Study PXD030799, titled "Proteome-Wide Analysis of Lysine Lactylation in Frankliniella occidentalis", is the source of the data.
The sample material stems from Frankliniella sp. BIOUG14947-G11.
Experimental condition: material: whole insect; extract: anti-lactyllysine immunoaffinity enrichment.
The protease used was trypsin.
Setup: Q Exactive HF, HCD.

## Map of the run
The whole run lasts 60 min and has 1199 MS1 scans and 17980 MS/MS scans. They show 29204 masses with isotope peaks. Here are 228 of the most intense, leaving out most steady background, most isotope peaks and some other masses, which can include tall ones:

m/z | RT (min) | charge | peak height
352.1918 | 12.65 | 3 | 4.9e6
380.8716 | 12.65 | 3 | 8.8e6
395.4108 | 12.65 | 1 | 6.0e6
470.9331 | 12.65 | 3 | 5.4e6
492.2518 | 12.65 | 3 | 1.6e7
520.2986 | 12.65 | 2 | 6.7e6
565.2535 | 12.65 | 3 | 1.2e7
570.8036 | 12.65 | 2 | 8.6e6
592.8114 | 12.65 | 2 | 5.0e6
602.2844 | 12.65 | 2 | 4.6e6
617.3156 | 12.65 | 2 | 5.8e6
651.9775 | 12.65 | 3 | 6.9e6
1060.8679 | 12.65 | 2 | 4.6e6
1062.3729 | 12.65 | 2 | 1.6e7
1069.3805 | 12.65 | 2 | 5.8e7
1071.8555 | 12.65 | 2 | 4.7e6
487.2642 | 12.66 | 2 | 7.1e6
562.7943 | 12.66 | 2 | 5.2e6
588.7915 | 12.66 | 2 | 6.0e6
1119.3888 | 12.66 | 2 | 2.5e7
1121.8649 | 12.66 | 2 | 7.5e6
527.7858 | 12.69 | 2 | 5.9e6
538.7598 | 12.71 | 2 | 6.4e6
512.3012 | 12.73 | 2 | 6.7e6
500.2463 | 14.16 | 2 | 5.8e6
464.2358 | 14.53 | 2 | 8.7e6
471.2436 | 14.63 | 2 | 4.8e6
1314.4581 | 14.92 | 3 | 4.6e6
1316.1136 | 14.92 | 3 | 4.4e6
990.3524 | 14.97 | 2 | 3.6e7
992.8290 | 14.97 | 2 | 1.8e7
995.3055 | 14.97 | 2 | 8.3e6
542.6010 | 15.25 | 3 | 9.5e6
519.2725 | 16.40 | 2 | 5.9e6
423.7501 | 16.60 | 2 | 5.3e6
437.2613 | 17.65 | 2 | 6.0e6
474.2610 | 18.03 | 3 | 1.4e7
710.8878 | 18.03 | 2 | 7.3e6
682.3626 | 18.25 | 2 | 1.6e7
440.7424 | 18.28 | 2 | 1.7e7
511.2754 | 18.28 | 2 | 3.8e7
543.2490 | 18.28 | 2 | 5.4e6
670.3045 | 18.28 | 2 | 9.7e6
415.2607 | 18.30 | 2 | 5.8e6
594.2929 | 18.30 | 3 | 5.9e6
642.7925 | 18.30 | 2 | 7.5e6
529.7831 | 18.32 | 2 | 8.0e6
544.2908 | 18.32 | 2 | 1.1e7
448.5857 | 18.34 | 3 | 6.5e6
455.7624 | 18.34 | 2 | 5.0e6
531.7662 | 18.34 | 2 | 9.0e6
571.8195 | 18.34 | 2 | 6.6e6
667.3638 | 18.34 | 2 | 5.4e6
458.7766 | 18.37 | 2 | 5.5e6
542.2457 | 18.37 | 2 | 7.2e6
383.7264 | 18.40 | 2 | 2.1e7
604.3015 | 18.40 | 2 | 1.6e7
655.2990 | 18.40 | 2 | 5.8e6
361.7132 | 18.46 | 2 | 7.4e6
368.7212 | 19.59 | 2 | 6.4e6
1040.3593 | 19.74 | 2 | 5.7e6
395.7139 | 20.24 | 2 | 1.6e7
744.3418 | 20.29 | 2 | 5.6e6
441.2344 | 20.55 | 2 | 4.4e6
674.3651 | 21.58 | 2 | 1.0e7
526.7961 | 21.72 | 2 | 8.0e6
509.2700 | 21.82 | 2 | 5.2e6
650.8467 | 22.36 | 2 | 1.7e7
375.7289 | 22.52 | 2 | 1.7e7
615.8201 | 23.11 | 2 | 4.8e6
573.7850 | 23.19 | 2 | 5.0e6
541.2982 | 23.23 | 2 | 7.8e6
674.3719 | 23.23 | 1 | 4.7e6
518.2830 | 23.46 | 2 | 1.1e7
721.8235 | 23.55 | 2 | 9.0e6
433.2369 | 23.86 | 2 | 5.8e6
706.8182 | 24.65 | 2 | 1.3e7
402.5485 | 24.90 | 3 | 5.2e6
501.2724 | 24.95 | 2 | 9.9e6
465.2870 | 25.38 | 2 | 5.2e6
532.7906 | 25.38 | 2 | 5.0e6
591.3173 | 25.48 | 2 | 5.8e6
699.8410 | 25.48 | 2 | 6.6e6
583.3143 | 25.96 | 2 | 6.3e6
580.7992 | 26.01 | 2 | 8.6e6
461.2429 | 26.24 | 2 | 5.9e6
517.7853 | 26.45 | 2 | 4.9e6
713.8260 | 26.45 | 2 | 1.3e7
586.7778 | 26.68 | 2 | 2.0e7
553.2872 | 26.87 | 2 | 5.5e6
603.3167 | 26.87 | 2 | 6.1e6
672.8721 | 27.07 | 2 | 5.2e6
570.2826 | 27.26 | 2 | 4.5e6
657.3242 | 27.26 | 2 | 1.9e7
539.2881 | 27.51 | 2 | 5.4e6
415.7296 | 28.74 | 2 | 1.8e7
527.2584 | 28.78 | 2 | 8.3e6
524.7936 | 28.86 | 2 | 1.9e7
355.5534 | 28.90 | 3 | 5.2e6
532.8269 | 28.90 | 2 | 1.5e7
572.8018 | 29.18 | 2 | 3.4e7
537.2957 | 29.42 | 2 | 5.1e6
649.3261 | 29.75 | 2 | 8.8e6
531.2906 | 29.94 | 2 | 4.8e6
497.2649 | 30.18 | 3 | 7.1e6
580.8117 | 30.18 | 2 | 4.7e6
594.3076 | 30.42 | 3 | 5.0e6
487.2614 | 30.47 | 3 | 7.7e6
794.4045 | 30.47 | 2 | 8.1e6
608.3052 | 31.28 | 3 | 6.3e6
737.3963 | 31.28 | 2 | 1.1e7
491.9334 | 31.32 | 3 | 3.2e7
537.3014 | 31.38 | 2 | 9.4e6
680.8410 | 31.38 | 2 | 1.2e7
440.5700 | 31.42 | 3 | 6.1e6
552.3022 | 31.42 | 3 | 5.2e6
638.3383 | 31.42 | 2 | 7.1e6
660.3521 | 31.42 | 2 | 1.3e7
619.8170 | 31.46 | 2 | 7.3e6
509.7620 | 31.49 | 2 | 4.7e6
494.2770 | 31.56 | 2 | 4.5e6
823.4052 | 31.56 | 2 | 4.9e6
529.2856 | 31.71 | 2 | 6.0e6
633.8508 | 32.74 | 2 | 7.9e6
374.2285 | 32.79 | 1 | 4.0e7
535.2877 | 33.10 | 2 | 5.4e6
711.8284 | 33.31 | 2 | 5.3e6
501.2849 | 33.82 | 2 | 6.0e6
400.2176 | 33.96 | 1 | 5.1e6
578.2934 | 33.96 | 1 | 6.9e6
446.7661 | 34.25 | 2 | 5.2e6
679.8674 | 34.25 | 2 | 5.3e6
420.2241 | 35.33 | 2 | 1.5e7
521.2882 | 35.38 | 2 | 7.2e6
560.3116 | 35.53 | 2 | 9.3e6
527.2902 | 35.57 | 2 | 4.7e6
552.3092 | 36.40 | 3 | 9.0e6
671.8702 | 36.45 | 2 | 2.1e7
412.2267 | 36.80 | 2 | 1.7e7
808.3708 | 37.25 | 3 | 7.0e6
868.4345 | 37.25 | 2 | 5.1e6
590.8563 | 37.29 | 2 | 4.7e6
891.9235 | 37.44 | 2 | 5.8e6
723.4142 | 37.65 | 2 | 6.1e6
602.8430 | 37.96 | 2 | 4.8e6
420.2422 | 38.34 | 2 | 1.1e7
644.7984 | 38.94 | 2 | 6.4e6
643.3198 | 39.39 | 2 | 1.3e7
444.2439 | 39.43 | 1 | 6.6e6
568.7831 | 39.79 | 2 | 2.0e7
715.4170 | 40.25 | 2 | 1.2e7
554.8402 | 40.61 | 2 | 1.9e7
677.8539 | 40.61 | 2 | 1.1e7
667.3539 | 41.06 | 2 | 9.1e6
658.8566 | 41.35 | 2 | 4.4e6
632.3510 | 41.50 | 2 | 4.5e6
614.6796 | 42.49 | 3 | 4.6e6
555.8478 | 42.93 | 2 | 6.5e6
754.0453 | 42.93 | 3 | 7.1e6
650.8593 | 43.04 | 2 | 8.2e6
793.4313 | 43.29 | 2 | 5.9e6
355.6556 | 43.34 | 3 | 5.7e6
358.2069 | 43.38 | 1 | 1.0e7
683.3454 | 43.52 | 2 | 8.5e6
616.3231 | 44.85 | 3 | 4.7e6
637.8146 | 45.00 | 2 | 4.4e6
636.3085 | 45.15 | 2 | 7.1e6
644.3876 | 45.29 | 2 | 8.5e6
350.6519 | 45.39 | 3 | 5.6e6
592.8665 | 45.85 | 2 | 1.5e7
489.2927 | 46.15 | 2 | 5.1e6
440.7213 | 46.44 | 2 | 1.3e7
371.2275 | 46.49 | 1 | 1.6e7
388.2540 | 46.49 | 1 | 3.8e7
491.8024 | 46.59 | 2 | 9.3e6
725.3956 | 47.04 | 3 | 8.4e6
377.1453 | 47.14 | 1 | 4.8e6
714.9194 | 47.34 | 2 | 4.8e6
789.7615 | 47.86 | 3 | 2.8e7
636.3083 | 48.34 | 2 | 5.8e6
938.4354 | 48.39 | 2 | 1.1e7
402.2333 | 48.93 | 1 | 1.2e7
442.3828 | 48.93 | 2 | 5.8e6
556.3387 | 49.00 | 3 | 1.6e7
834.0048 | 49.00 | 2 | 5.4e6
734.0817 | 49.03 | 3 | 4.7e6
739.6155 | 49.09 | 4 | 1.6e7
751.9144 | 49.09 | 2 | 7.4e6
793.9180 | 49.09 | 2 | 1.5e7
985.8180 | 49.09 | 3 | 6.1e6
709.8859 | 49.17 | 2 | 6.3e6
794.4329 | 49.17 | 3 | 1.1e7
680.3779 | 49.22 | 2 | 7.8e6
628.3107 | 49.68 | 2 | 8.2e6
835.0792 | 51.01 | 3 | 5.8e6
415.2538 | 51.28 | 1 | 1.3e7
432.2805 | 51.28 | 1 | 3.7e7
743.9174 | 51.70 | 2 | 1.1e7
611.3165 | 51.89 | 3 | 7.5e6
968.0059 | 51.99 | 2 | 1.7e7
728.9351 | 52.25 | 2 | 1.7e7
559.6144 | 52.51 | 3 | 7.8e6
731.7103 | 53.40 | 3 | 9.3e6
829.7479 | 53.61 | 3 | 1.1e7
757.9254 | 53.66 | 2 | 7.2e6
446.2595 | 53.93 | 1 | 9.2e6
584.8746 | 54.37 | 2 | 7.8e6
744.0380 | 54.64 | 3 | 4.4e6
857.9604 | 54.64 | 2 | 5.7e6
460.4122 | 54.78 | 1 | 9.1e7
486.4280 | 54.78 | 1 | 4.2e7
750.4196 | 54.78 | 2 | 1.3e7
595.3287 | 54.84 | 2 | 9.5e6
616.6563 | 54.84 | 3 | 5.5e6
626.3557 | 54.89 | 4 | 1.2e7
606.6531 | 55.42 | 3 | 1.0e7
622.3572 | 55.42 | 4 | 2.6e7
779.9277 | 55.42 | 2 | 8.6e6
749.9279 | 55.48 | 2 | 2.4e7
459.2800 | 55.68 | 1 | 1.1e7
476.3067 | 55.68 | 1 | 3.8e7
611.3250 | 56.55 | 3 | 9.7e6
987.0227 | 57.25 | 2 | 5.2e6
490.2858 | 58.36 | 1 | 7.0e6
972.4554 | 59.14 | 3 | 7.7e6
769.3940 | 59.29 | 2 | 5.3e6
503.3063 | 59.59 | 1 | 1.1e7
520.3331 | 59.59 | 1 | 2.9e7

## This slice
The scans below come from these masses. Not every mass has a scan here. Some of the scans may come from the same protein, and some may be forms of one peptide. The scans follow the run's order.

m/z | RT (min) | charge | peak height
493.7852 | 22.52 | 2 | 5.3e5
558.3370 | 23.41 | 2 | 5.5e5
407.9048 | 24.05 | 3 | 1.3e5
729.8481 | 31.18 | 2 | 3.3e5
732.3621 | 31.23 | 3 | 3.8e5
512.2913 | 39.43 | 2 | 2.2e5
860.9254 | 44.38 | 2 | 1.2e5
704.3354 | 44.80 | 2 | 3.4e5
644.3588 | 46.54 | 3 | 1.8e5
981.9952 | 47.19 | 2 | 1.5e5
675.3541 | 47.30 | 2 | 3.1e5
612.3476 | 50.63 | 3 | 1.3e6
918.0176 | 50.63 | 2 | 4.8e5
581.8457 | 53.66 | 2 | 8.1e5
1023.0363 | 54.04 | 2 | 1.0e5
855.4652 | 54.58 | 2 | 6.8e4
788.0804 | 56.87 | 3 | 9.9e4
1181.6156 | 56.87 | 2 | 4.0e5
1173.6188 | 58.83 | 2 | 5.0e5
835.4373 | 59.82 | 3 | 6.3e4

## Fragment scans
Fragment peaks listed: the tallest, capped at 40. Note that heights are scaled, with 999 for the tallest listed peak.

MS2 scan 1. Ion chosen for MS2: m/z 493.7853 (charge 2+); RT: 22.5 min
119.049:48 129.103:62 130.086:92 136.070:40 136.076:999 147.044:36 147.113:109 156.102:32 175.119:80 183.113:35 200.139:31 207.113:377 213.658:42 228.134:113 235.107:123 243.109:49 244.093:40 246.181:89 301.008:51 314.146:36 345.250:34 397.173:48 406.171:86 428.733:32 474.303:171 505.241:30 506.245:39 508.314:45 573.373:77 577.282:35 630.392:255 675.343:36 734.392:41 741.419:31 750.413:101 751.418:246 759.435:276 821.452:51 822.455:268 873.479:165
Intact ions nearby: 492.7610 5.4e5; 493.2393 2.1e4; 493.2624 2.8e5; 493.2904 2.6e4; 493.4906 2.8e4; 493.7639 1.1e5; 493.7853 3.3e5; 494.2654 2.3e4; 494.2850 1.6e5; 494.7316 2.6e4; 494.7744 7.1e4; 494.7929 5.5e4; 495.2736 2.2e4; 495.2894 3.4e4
Call: INEGVVK[+72.0211]R
Posterior probability: 90%
Annotated peaks:
mz,ion
175.119,y1
200.139,a2
228.134,b2
397.173,b4-17
428.733,y7-17^2
474.303,y3
573.373,y4
630.392,y5
741.419,y6-18
759.435,y6
873.479,y7

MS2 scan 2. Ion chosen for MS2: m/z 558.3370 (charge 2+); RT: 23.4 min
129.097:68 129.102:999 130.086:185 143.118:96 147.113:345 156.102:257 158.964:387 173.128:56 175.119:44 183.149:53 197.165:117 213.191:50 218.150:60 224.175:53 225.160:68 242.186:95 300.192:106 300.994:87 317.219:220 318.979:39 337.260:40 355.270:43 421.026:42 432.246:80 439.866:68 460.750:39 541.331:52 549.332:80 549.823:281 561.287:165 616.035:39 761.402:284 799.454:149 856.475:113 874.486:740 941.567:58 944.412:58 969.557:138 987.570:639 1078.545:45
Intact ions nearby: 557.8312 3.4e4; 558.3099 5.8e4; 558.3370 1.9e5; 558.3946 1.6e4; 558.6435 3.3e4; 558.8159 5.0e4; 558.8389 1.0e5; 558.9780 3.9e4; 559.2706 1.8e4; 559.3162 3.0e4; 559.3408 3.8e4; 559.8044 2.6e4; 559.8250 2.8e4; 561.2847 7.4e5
Call: KLIK[+72.0211]EDGLK
Posterior probability: 90%
Annotated peaks:
mz,ion
129.102,y1-18
130.086,y1-17
147.113,y1
224.175,b2-18
225.160,b2-17
242.186,b2
300.192,y3-17
317.219,y3
337.260,b3-18
355.270,b3
432.246,y4
549.332,p-18^2
549.823,p-17^2
561.287,y5
761.402,y6
799.454,b6
856.475,b7
874.486,y7
941.567,a8
969.557,b8
987.570,y8

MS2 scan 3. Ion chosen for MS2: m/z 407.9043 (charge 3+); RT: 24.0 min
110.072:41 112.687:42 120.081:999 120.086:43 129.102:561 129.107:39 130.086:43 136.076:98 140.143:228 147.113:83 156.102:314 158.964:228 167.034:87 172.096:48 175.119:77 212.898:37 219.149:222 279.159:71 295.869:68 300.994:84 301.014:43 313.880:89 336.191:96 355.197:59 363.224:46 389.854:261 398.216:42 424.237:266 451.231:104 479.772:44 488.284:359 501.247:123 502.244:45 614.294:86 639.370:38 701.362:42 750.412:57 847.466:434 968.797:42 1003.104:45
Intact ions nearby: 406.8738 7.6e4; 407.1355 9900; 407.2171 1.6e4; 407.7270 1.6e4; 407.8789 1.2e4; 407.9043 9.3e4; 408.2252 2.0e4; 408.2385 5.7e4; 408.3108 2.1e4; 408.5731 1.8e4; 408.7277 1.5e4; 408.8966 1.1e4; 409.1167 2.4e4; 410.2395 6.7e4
Call: FVKPGK[+72.0211]QFAK
Posterior probability: 35%
Annotated peaks:
mz,ion
120.081,immonium F
129.102,y1-18
130.086,y1-17
147.113,y1
219.149,a2
355.197,PGK[+72.0211] internal
424.237,y7^2
479.772,y8-17^2
488.284,y8^2
701.362,PGK[+72.0211]QFA internal
750.412,y6
847.466,y7

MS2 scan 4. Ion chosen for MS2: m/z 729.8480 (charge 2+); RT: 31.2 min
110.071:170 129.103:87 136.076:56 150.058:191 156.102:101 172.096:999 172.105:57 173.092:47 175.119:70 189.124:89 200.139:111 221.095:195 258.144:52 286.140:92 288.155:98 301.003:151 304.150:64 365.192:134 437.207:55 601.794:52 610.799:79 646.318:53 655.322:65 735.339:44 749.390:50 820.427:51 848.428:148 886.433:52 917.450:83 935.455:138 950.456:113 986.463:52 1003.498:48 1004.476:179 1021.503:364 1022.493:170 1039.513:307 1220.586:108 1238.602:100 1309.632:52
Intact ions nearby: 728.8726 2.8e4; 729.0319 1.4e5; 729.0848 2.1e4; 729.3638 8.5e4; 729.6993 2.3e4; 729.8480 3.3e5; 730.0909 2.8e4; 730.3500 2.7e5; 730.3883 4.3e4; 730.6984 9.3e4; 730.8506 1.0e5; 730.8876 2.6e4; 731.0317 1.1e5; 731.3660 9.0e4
Call: QVHPDTGISSK[+72.0211]AM[+15.9949]
Posterior probability: 40%
Annotated peaks:
mz,ion
110.071,immonium H
173.092,y2-64
200.139,a2
258.144,GIS internal
288.155,ISS internal
365.192,b3
437.207,y3
735.339,b7
820.427,a8
848.428,b8
917.450,b9-18
935.455,b9
1004.476,b10-18
1022.493,b10

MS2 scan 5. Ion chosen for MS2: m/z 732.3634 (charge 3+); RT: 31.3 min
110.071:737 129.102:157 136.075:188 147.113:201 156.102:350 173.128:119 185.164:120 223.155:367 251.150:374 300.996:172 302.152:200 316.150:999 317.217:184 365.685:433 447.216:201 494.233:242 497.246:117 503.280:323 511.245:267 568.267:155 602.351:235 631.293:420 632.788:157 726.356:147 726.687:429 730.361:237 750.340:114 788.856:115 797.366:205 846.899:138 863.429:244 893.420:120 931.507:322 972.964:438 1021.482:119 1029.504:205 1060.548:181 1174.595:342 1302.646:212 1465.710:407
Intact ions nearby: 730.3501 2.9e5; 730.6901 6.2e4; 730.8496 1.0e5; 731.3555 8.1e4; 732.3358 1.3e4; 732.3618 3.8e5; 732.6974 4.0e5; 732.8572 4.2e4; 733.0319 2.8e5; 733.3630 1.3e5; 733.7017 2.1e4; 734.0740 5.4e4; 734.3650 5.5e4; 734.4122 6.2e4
Call: HIDGAHVYQNEK[+72.0211]EVGEGLK
Posterior probability: 85%
Annotated peaks:
mz,ion
110.071,immonium H
129.102,y1-18
136.075,immonium Y
147.113,y1
223.155,a2
251.150,b2
316.150,b6^2
317.217,y3
365.685,b7^2
447.216,b8^2
494.233,b5
503.280,y5
511.245,b9^2
568.267,b10^2
602.351,y6
631.293,b6
632.788,b11^2
726.356,p-18^3
726.687,p-17^3
730.361,b7
788.856,b13-17^2
797.366,b13^2
846.899,b14^2
893.420,b8
931.507,y8
972.964,y17^2
1021.482,b9
1029.504,y18^2
1060.548,y9
1174.595,y10
1302.646,y11
1465.710,y12

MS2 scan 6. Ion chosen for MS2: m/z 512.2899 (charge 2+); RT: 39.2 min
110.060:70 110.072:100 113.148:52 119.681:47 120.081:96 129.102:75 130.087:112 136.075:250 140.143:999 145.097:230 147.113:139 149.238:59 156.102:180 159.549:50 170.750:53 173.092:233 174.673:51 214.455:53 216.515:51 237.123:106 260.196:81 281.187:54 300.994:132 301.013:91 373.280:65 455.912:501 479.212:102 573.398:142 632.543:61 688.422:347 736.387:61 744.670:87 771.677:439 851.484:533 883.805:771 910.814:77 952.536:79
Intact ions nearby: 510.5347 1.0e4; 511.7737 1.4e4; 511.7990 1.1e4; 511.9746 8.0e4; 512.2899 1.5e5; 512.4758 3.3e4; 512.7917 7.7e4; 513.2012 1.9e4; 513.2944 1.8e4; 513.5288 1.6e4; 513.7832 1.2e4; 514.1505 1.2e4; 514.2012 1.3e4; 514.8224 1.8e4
Call: ATYDK[+72.0211]LLK
Posterior probability: 90%
Annotated peaks:
mz,ion
129.102,y1-18
130.087,y1-17
136.075,immonium Y
145.097,a2
147.113,y1
173.092,b2
260.196,y2
373.280,y3
479.212,YDK[+72.0211] internal
573.398,y4
688.422,y5
851.484,y6
952.536,y7

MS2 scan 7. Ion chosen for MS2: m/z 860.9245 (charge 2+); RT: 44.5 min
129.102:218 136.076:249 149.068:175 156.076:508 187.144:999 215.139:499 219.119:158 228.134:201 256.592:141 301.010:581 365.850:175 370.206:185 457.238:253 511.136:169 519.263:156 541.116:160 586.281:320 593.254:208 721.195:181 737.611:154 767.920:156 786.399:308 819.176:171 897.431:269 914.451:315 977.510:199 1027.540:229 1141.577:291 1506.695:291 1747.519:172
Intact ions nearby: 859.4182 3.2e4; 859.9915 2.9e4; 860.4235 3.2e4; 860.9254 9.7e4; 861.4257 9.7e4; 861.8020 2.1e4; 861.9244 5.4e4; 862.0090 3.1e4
Call: TLSDYNIQK[+72.0211]ESTLH
Posterior probability: 90%
Annotated peaks:
mz,ion
136.076,immonium Y
156.076,y1
187.144,a2
215.139,b2
228.134,NI internal
370.206,y3
457.238,y4
586.281,y5
786.399,y6
897.431,y7-17
914.451,y7
1027.540,y8
1141.577,y9
1506.695,y12

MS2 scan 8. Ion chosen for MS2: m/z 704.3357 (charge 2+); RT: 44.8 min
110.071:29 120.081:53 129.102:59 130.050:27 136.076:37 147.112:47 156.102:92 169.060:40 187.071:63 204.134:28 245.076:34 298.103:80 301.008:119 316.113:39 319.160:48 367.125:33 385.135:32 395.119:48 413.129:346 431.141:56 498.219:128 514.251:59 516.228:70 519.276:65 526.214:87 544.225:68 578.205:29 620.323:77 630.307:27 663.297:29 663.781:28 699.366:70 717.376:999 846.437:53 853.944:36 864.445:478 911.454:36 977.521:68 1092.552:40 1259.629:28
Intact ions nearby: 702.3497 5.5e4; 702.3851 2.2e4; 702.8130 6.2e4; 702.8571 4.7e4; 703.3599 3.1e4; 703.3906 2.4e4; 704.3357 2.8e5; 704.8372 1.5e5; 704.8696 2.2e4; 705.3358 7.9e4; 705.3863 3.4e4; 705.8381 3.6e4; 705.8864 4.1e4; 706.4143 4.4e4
Call: EGEDLFPTK[+72.0211]DGK
Posterior probability: 90%
Annotated peaks:
mz,ion
120.081,immonium F
129.102,y1-18
147.112,y1
169.060,b2-18
187.071,b2
204.134,y2
245.076,ED internal
298.103,b3-18
316.113,b3
319.160,y3
413.129,b4-18
431.141,b4
514.251,PTK[+72.0211]D internal
516.228,a5
519.276,y4
526.214,b5-18
544.225,b5
620.323,y5
699.366,y6-18
717.376,y6
846.437,y7-18
864.445,y7
977.521,y8
1092.552,y9

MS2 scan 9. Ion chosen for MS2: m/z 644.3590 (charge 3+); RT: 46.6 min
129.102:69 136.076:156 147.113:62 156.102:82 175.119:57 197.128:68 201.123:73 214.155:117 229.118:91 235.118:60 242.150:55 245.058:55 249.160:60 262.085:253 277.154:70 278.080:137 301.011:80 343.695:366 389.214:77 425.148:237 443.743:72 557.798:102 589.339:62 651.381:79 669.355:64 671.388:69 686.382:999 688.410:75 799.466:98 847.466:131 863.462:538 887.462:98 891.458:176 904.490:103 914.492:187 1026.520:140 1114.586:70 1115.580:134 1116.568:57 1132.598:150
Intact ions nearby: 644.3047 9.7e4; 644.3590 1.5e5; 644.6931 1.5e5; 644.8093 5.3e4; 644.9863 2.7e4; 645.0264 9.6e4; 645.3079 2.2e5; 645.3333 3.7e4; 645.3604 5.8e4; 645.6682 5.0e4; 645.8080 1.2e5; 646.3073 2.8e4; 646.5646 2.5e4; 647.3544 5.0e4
Call: QIPHIVSEIDIPK[+72.0211]NQK
Posterior probability: 90%
Annotated peaks:
mz,ion
129.102,y1-18
147.113,y1
201.123,ID-28 internal
214.155,a2
229.118,ID internal
235.118,PH internal
242.150,b2
343.695,y5^2
389.214,y3
443.743,b8-18^2
557.798,b10-18^2
669.355,y5-17
671.388,b6-17
686.382,y5
688.410,b6
799.466,y6
887.462,b8-17
904.490,b8
914.492,y7
1114.586,b10-18
1115.580,b10-17
1132.598,b10

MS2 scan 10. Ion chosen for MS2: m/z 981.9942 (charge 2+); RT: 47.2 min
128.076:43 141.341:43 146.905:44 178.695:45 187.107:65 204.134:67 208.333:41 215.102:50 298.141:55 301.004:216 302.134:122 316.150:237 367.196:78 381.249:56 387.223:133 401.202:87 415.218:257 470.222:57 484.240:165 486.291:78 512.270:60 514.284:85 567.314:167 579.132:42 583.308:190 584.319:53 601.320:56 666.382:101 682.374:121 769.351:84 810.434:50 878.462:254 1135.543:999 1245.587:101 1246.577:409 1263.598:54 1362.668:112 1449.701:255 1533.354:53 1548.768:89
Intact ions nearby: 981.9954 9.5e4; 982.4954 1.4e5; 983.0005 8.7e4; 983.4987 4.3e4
Call: not identified

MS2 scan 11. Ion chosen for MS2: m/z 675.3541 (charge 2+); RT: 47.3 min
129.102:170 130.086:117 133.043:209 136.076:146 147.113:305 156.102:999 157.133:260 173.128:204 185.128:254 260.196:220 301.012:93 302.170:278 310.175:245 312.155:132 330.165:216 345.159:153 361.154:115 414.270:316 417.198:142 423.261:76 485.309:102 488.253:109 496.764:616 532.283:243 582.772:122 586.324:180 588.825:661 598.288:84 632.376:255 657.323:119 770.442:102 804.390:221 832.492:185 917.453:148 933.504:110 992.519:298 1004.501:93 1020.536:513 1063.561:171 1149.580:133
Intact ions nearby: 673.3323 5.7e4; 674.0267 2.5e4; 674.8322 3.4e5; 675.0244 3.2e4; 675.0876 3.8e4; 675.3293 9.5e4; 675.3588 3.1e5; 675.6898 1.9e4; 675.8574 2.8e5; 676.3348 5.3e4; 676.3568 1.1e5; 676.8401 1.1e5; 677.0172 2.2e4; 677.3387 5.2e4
Call: K[+72.0211]ESYAIYIYK
Posterior probability: 90%
Annotated peaks:
mz,ion
129.102,y1-18
130.086,y1-17
136.076,immonium Y
147.113,y1
173.128,a1
302.170,a2
310.175,y2
312.155,b2-18
330.165,b2
417.198,b3
423.261,y3
586.324,y4
770.442,y6
933.504,y7
1020.536,y8
1149.580,y9

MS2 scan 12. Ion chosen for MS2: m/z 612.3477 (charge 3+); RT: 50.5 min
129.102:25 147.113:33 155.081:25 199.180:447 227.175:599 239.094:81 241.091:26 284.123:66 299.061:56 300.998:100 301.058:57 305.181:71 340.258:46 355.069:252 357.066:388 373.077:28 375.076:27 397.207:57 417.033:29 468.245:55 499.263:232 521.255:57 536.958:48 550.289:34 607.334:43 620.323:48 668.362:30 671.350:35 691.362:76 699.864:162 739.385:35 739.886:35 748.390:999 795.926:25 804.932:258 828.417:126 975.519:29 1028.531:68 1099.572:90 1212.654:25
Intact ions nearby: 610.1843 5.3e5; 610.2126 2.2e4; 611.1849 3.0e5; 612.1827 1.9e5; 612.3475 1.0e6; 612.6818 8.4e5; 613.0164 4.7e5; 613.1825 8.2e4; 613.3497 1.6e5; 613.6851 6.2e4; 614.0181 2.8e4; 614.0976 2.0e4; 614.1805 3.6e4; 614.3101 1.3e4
Call: LLLPGELAK[+72.0211]HAVSEGTK
Posterior probability: 90%
Annotated peaks:
mz,ion
129.102,y1-18
147.113,y1
155.081,PG internal
199.180,a2
227.175,b2
284.123,PGE internal
305.181,y3
340.258,b3
397.207,LPGE internal
468.245,PGELA internal
499.263,y14^3
521.255,y5
536.958,y15^3
550.289,y10^2
620.323,y6
668.362,PGELAK[+72.0211] internal
671.350,y12^2
691.362,y7
699.864,y13^2
739.385,y14-18^2
739.886,y14-18^2+i
748.390,y14^2
795.926,y15-18^2
804.932,y15^2
828.417,y8
1028.531,y9
1099.572,y10
1212.654,y11

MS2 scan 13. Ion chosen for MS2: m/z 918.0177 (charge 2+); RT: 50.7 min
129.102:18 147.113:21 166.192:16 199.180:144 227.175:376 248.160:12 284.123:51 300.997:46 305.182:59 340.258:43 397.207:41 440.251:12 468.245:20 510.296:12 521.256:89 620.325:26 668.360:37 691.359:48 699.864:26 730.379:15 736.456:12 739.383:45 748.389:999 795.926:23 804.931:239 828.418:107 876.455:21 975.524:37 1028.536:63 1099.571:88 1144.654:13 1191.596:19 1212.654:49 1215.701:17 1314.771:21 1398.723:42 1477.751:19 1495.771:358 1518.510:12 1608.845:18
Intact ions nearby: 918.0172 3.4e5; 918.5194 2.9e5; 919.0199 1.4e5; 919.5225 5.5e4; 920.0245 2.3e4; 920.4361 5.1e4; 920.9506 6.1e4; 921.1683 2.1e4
Same neutral mass as scan 12, in a different charge state and at about the same time. Recurring here: that scan's y7, y8, y9, y10, y11, y13^2, y14^2 and y15^2.
Call: LLLPGELAK[+72.0211]HAVSEGTK
Posterior probability: 90%
Annotated peaks:
mz,ion
129.102,y1-18
147.113,y1
199.180,a2
227.175,b2
248.160,y2
284.123,PGE internal
305.182,y3
340.258,b3
397.207,LPGE internal
468.245,PGELA internal
521.256,y5
620.325,y6
668.360,PGELAK[+72.0211] internal
691.359,y7
699.864,y13^2
736.456,b7
739.383,y14-18^2
748.389,y14^2
795.926,y15-18^2
804.931,y15^2
828.418,y8
1028.536,y9
1099.571,y10
1212.654,y11
1215.701,b11
1314.771,b12
1398.723,y13
1477.751,y14-18
1495.771,y14
1608.845,y15

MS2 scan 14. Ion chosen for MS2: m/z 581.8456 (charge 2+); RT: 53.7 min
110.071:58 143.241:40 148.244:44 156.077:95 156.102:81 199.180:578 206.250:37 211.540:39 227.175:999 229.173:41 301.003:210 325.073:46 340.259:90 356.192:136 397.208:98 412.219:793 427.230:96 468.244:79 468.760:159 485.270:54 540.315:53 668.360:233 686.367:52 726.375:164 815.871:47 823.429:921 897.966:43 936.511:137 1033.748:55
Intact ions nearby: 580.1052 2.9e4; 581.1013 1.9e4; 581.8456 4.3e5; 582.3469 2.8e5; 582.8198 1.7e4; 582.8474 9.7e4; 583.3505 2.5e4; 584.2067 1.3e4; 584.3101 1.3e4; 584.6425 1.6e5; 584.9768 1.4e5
Against scan 13, the neutral mass is about 672.34 Da lighter. The peaks in common include scan 13's b2 and b3. Shifted by that mass: scan 13's y8 to 156.077 (y1 here), y9 to 356.192 (y2 here), y10 to 427.230 (y3 here), y11 to 540.315 (y4 here), y13 to 726.375 (y6 here).
Call: LLLPGELAK[+72.0211]H
Posterior probability: 90%
Annotated peaks:
mz,ion
110.071,immonium H
156.077,y1
199.180,a2
227.175,b2
340.259,b3
356.192,y2
397.208,LPGE internal
412.219,y7^2
427.230,y3
468.244,PGELA internal
468.760,y8^2
540.315,y4
668.360,PGELAK[+72.0211] internal
726.375,y6
823.429,y7
936.511,y8

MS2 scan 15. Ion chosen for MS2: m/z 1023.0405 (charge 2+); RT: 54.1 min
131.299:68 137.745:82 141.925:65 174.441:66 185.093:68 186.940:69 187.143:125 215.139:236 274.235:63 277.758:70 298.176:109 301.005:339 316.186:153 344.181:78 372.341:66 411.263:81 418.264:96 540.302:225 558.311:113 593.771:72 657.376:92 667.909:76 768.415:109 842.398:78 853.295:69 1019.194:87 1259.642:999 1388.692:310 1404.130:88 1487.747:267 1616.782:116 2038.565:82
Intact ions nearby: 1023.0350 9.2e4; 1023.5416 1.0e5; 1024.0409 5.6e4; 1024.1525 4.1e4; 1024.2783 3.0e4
Call: TITLEVEPSDSIENVK[+72.0211]AK
Posterior probability: 40%
Annotated peaks:
mz,ion
187.143,a2
215.139,b2
298.176,b3-18
316.186,b3
344.181,TLE internal
411.263,b4-18
418.264,y3
540.302,b5-18
558.311,b5
657.376,b6
768.415,b7-18
1259.642,y11
1388.692,y12
1487.747,y13
1616.782,y14

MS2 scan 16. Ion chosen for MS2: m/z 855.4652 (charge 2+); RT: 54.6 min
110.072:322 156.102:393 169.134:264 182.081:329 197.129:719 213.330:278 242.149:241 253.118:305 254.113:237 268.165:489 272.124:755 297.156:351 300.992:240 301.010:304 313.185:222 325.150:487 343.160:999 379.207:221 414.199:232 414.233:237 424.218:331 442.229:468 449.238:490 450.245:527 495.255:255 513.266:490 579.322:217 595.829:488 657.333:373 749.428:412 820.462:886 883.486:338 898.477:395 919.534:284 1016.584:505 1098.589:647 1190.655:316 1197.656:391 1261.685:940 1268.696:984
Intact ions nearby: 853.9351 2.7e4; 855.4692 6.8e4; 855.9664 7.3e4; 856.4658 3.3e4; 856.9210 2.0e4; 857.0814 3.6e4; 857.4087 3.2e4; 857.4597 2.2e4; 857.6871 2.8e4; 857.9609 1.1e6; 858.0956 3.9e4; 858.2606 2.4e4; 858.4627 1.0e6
Call: LNDVAK[+72.0211]QIVEHFPK
Posterior probability: 20%
Other possibilities: LNDVAKQIVEHFPK[+72.0211] - 5%
Annotated peaks (first sequence):
mz,ion
110.072,immonium H
325.150,b3-18
343.160,b3
414.233,a4
424.218,b4-18
442.229,b4
495.255,b5-18
513.266,b5
657.333,y5
1197.656,y9
1268.696,y10

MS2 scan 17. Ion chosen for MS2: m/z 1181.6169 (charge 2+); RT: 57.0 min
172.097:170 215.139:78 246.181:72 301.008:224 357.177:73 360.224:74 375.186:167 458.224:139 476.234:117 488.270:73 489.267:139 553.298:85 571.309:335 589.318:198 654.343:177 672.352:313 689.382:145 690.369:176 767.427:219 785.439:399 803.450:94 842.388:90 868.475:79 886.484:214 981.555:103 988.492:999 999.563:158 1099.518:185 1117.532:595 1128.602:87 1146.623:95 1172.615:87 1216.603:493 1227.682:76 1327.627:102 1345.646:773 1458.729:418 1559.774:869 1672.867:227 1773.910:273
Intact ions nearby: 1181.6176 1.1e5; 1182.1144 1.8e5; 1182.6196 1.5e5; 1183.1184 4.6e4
Call: TLTGK[+86.0368]TITLEVEPSDSIENVK via the M+2 peak
Posterior probability: 90%
Annotated peaks:
mz,ion
215.139,b2
246.181,y2
357.177,IEN internal
360.224,y3
489.267,y4
672.352,y6-17
689.382,y6
988.492,y9
1099.518,y10-18
1117.532,y10
1216.603,y11
1327.627,y12-18
1345.646,y12
1458.729,y13
1559.774,y14
1672.867,y15
1773.910,y16

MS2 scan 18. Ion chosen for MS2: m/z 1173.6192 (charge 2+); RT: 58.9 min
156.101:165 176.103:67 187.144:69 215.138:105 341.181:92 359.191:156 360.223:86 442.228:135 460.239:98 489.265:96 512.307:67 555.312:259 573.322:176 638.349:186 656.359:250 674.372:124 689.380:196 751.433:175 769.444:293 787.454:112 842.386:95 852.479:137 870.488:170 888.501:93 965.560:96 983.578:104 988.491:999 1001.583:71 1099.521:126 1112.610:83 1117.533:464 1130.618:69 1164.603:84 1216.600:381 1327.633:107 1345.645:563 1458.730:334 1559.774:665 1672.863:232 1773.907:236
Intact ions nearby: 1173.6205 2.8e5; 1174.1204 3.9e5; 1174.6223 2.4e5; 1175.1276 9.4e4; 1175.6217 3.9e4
Call: TLTGK[+72.0211]TITLEVEPSDSIENVK
Posterior probability: 90%
Annotated peaks:
mz,ion
187.144,a2
215.138,b2
341.181,TGK[+72.0211]-18 internal
359.191,TGK[+72.0211] internal
360.223,y3
460.239,TGK[+72.0211]T internal
489.265,y4
555.312,b5-18
573.322,b5
656.359,b6-18
674.372,b6
689.380,y6
769.444,b7-18
787.454,b7
870.488,b8-18
888.501,b8
983.578,b9-18
988.491,y9
1001.583,b9
1099.521,y10-18
1112.610,b10-18
1117.533,y10
1130.618,b10
1164.603,p-18^2
1216.600,y11
1327.633,y12-18
1345.645,y12
1458.730,y13
1559.774,y14
1672.863,y15
1773.907,y16

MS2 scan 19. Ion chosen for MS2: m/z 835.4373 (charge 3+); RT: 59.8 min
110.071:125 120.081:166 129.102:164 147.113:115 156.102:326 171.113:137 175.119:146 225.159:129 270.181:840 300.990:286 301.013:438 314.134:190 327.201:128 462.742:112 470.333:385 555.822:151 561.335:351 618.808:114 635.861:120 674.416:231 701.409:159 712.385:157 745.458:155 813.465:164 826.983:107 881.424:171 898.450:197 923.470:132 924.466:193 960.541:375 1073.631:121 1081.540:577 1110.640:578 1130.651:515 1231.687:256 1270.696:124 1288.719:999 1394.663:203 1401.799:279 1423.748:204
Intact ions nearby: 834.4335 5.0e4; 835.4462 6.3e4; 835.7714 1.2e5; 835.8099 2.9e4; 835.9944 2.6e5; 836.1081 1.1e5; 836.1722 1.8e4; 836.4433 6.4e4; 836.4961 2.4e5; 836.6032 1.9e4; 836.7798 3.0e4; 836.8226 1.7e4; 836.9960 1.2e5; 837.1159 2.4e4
Call: ASPDRPWAK[+72.0211]PTDPSLLDDPIIK
Posterior probability: 40%
Annotated peaks:
mz,ion
129.102,y1-18
147.113,y1
314.134,PTD internal
470.333,y4
555.822,y10^2
712.385,y13^2
813.465,y7
881.424,b8
1081.540,b9
1110.640,y10
1394.663,b12

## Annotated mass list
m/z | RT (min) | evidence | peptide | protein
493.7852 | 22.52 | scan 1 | INEGVVK[+72.0211]R | Aldo-keto reductase family 1 member B1 (A0A6J1SLW2)
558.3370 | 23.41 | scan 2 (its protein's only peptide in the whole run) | KLIK[+72.0211]EDGLK | Methionine aminopeptidase 2 (A0A6J1SMY8) (rests on one peptide)
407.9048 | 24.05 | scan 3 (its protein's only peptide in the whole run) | FVKPGK[+72.0211]QFAK (only a guess) | Protein transport protein Sec61 subunit gamma (A0A9C6XWJ6), if the peptide is right (rests on one peptide)
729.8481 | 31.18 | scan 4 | QVHPDTGISSK[+72.0211]AM[+15.9949] (only a guess) | Histone H2B (A0AAE1I2H5), if the peptide is right
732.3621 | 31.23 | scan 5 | HIDGAHVYQNEK[+72.0211]EVGEGLK | Aldo-keto reductase family 1 member B1 (A0A6J1SLW2)
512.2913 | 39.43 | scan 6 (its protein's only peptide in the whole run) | ATYDK[+72.0211]LLK | 40S ribosomal protein S25 (A0A6J1TN04) (rests on one peptide)
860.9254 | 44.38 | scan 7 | TLSDYNIQK[+72.0211]ESTLH | Polyubiquitin-B (A0A9C6XB87)
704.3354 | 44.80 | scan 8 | EGEDLFPTK[+72.0211]DGK | Aldo-keto reductase family 1 member B1 (A0A6J1SLW2)
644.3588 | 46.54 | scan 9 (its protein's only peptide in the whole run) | QIPHIVSEIDIPK[+72.0211]NQK | NADH dehydrogenase [ubiquinone] 1 alpha subcomplex subunit 6 (A0A6J1S958) (rests on one peptide)
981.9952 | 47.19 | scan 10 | unlabelled | -
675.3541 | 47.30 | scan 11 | K[+72.0211]ESYAIYIYK | Histone H2B (A0AAE1I2H5)
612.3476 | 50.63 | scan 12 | LLLPGELAK[+72.0211]HAVSEGTK | Histone H2B (A0AAE1I2H5)
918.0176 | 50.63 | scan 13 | LLLPGELAK[+72.0211]HAVSEGTK | Histone H2B (A0AAE1I2H5)
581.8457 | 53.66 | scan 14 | LLLPGELAK[+72.0211]H | Histone H2B (A0AAE1I2H5)
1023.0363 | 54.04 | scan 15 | TITLEVEPSDSIENVK[+72.0211]AK (only a guess) | Polyubiquitin-B (A0A9C6XB87), if the peptide is right
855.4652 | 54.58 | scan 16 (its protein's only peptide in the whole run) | LNDVAK[+72.0211]QIVEHFPK (only a guess) | Serine hydroxymethyltransferase (A0AAE1HJY5), if the peptide is right (rests on one peptide)
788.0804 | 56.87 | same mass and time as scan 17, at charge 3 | TLTGK[+86.0368]TITLEVEPSDSIENVK via the M+2 peak | Polyubiquitin-B (A0A9C6XB87)
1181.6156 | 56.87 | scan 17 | TLTGK[+86.0368]TITLEVEPSDSIENVK via the M+2 peak | Polyubiquitin-B (A0A9C6XB87)
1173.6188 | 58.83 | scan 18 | TLTGK[+72.0211]TITLEVEPSDSIENVK | Polyubiquitin-B (A0A9C6XB87)
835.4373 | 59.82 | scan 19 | ASPDRPWAK[+72.0211]PTDPSLLDDPIIK (only a guess) | Aldo-keto reductase family 1 member B1 (A0A6J1SLW2), if the peptide is right

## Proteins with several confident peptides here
- Scans 1, 5 and 8: 3 peptides of Aldo-keto reductase family 1 member B1 (LOC113207808, A0A6J1SLW2, Frankliniella occidentalis). These scans cover residues 46-64, 67-74 and 122-133 of its 317 residues. Scan 19 may belong here too.
- Scans 7, 17 and 18: 2 peptides of Polyubiquitin-B (LOC113208853, A0A9C6XB87, Frankliniella occidentalis). These scans cover residues 40-53 and 68-88 of its 324 residues. Scan 15 may belong here too.
- Scans 11, 12, 13 and 14: 3 peptides of Histone H2B (KUF71_005896, A0AAE1I2H5, Frankliniella fusca). These scans cover residues 32-41 and 98-114 of its 123 residues. Scan 4 may belong here too.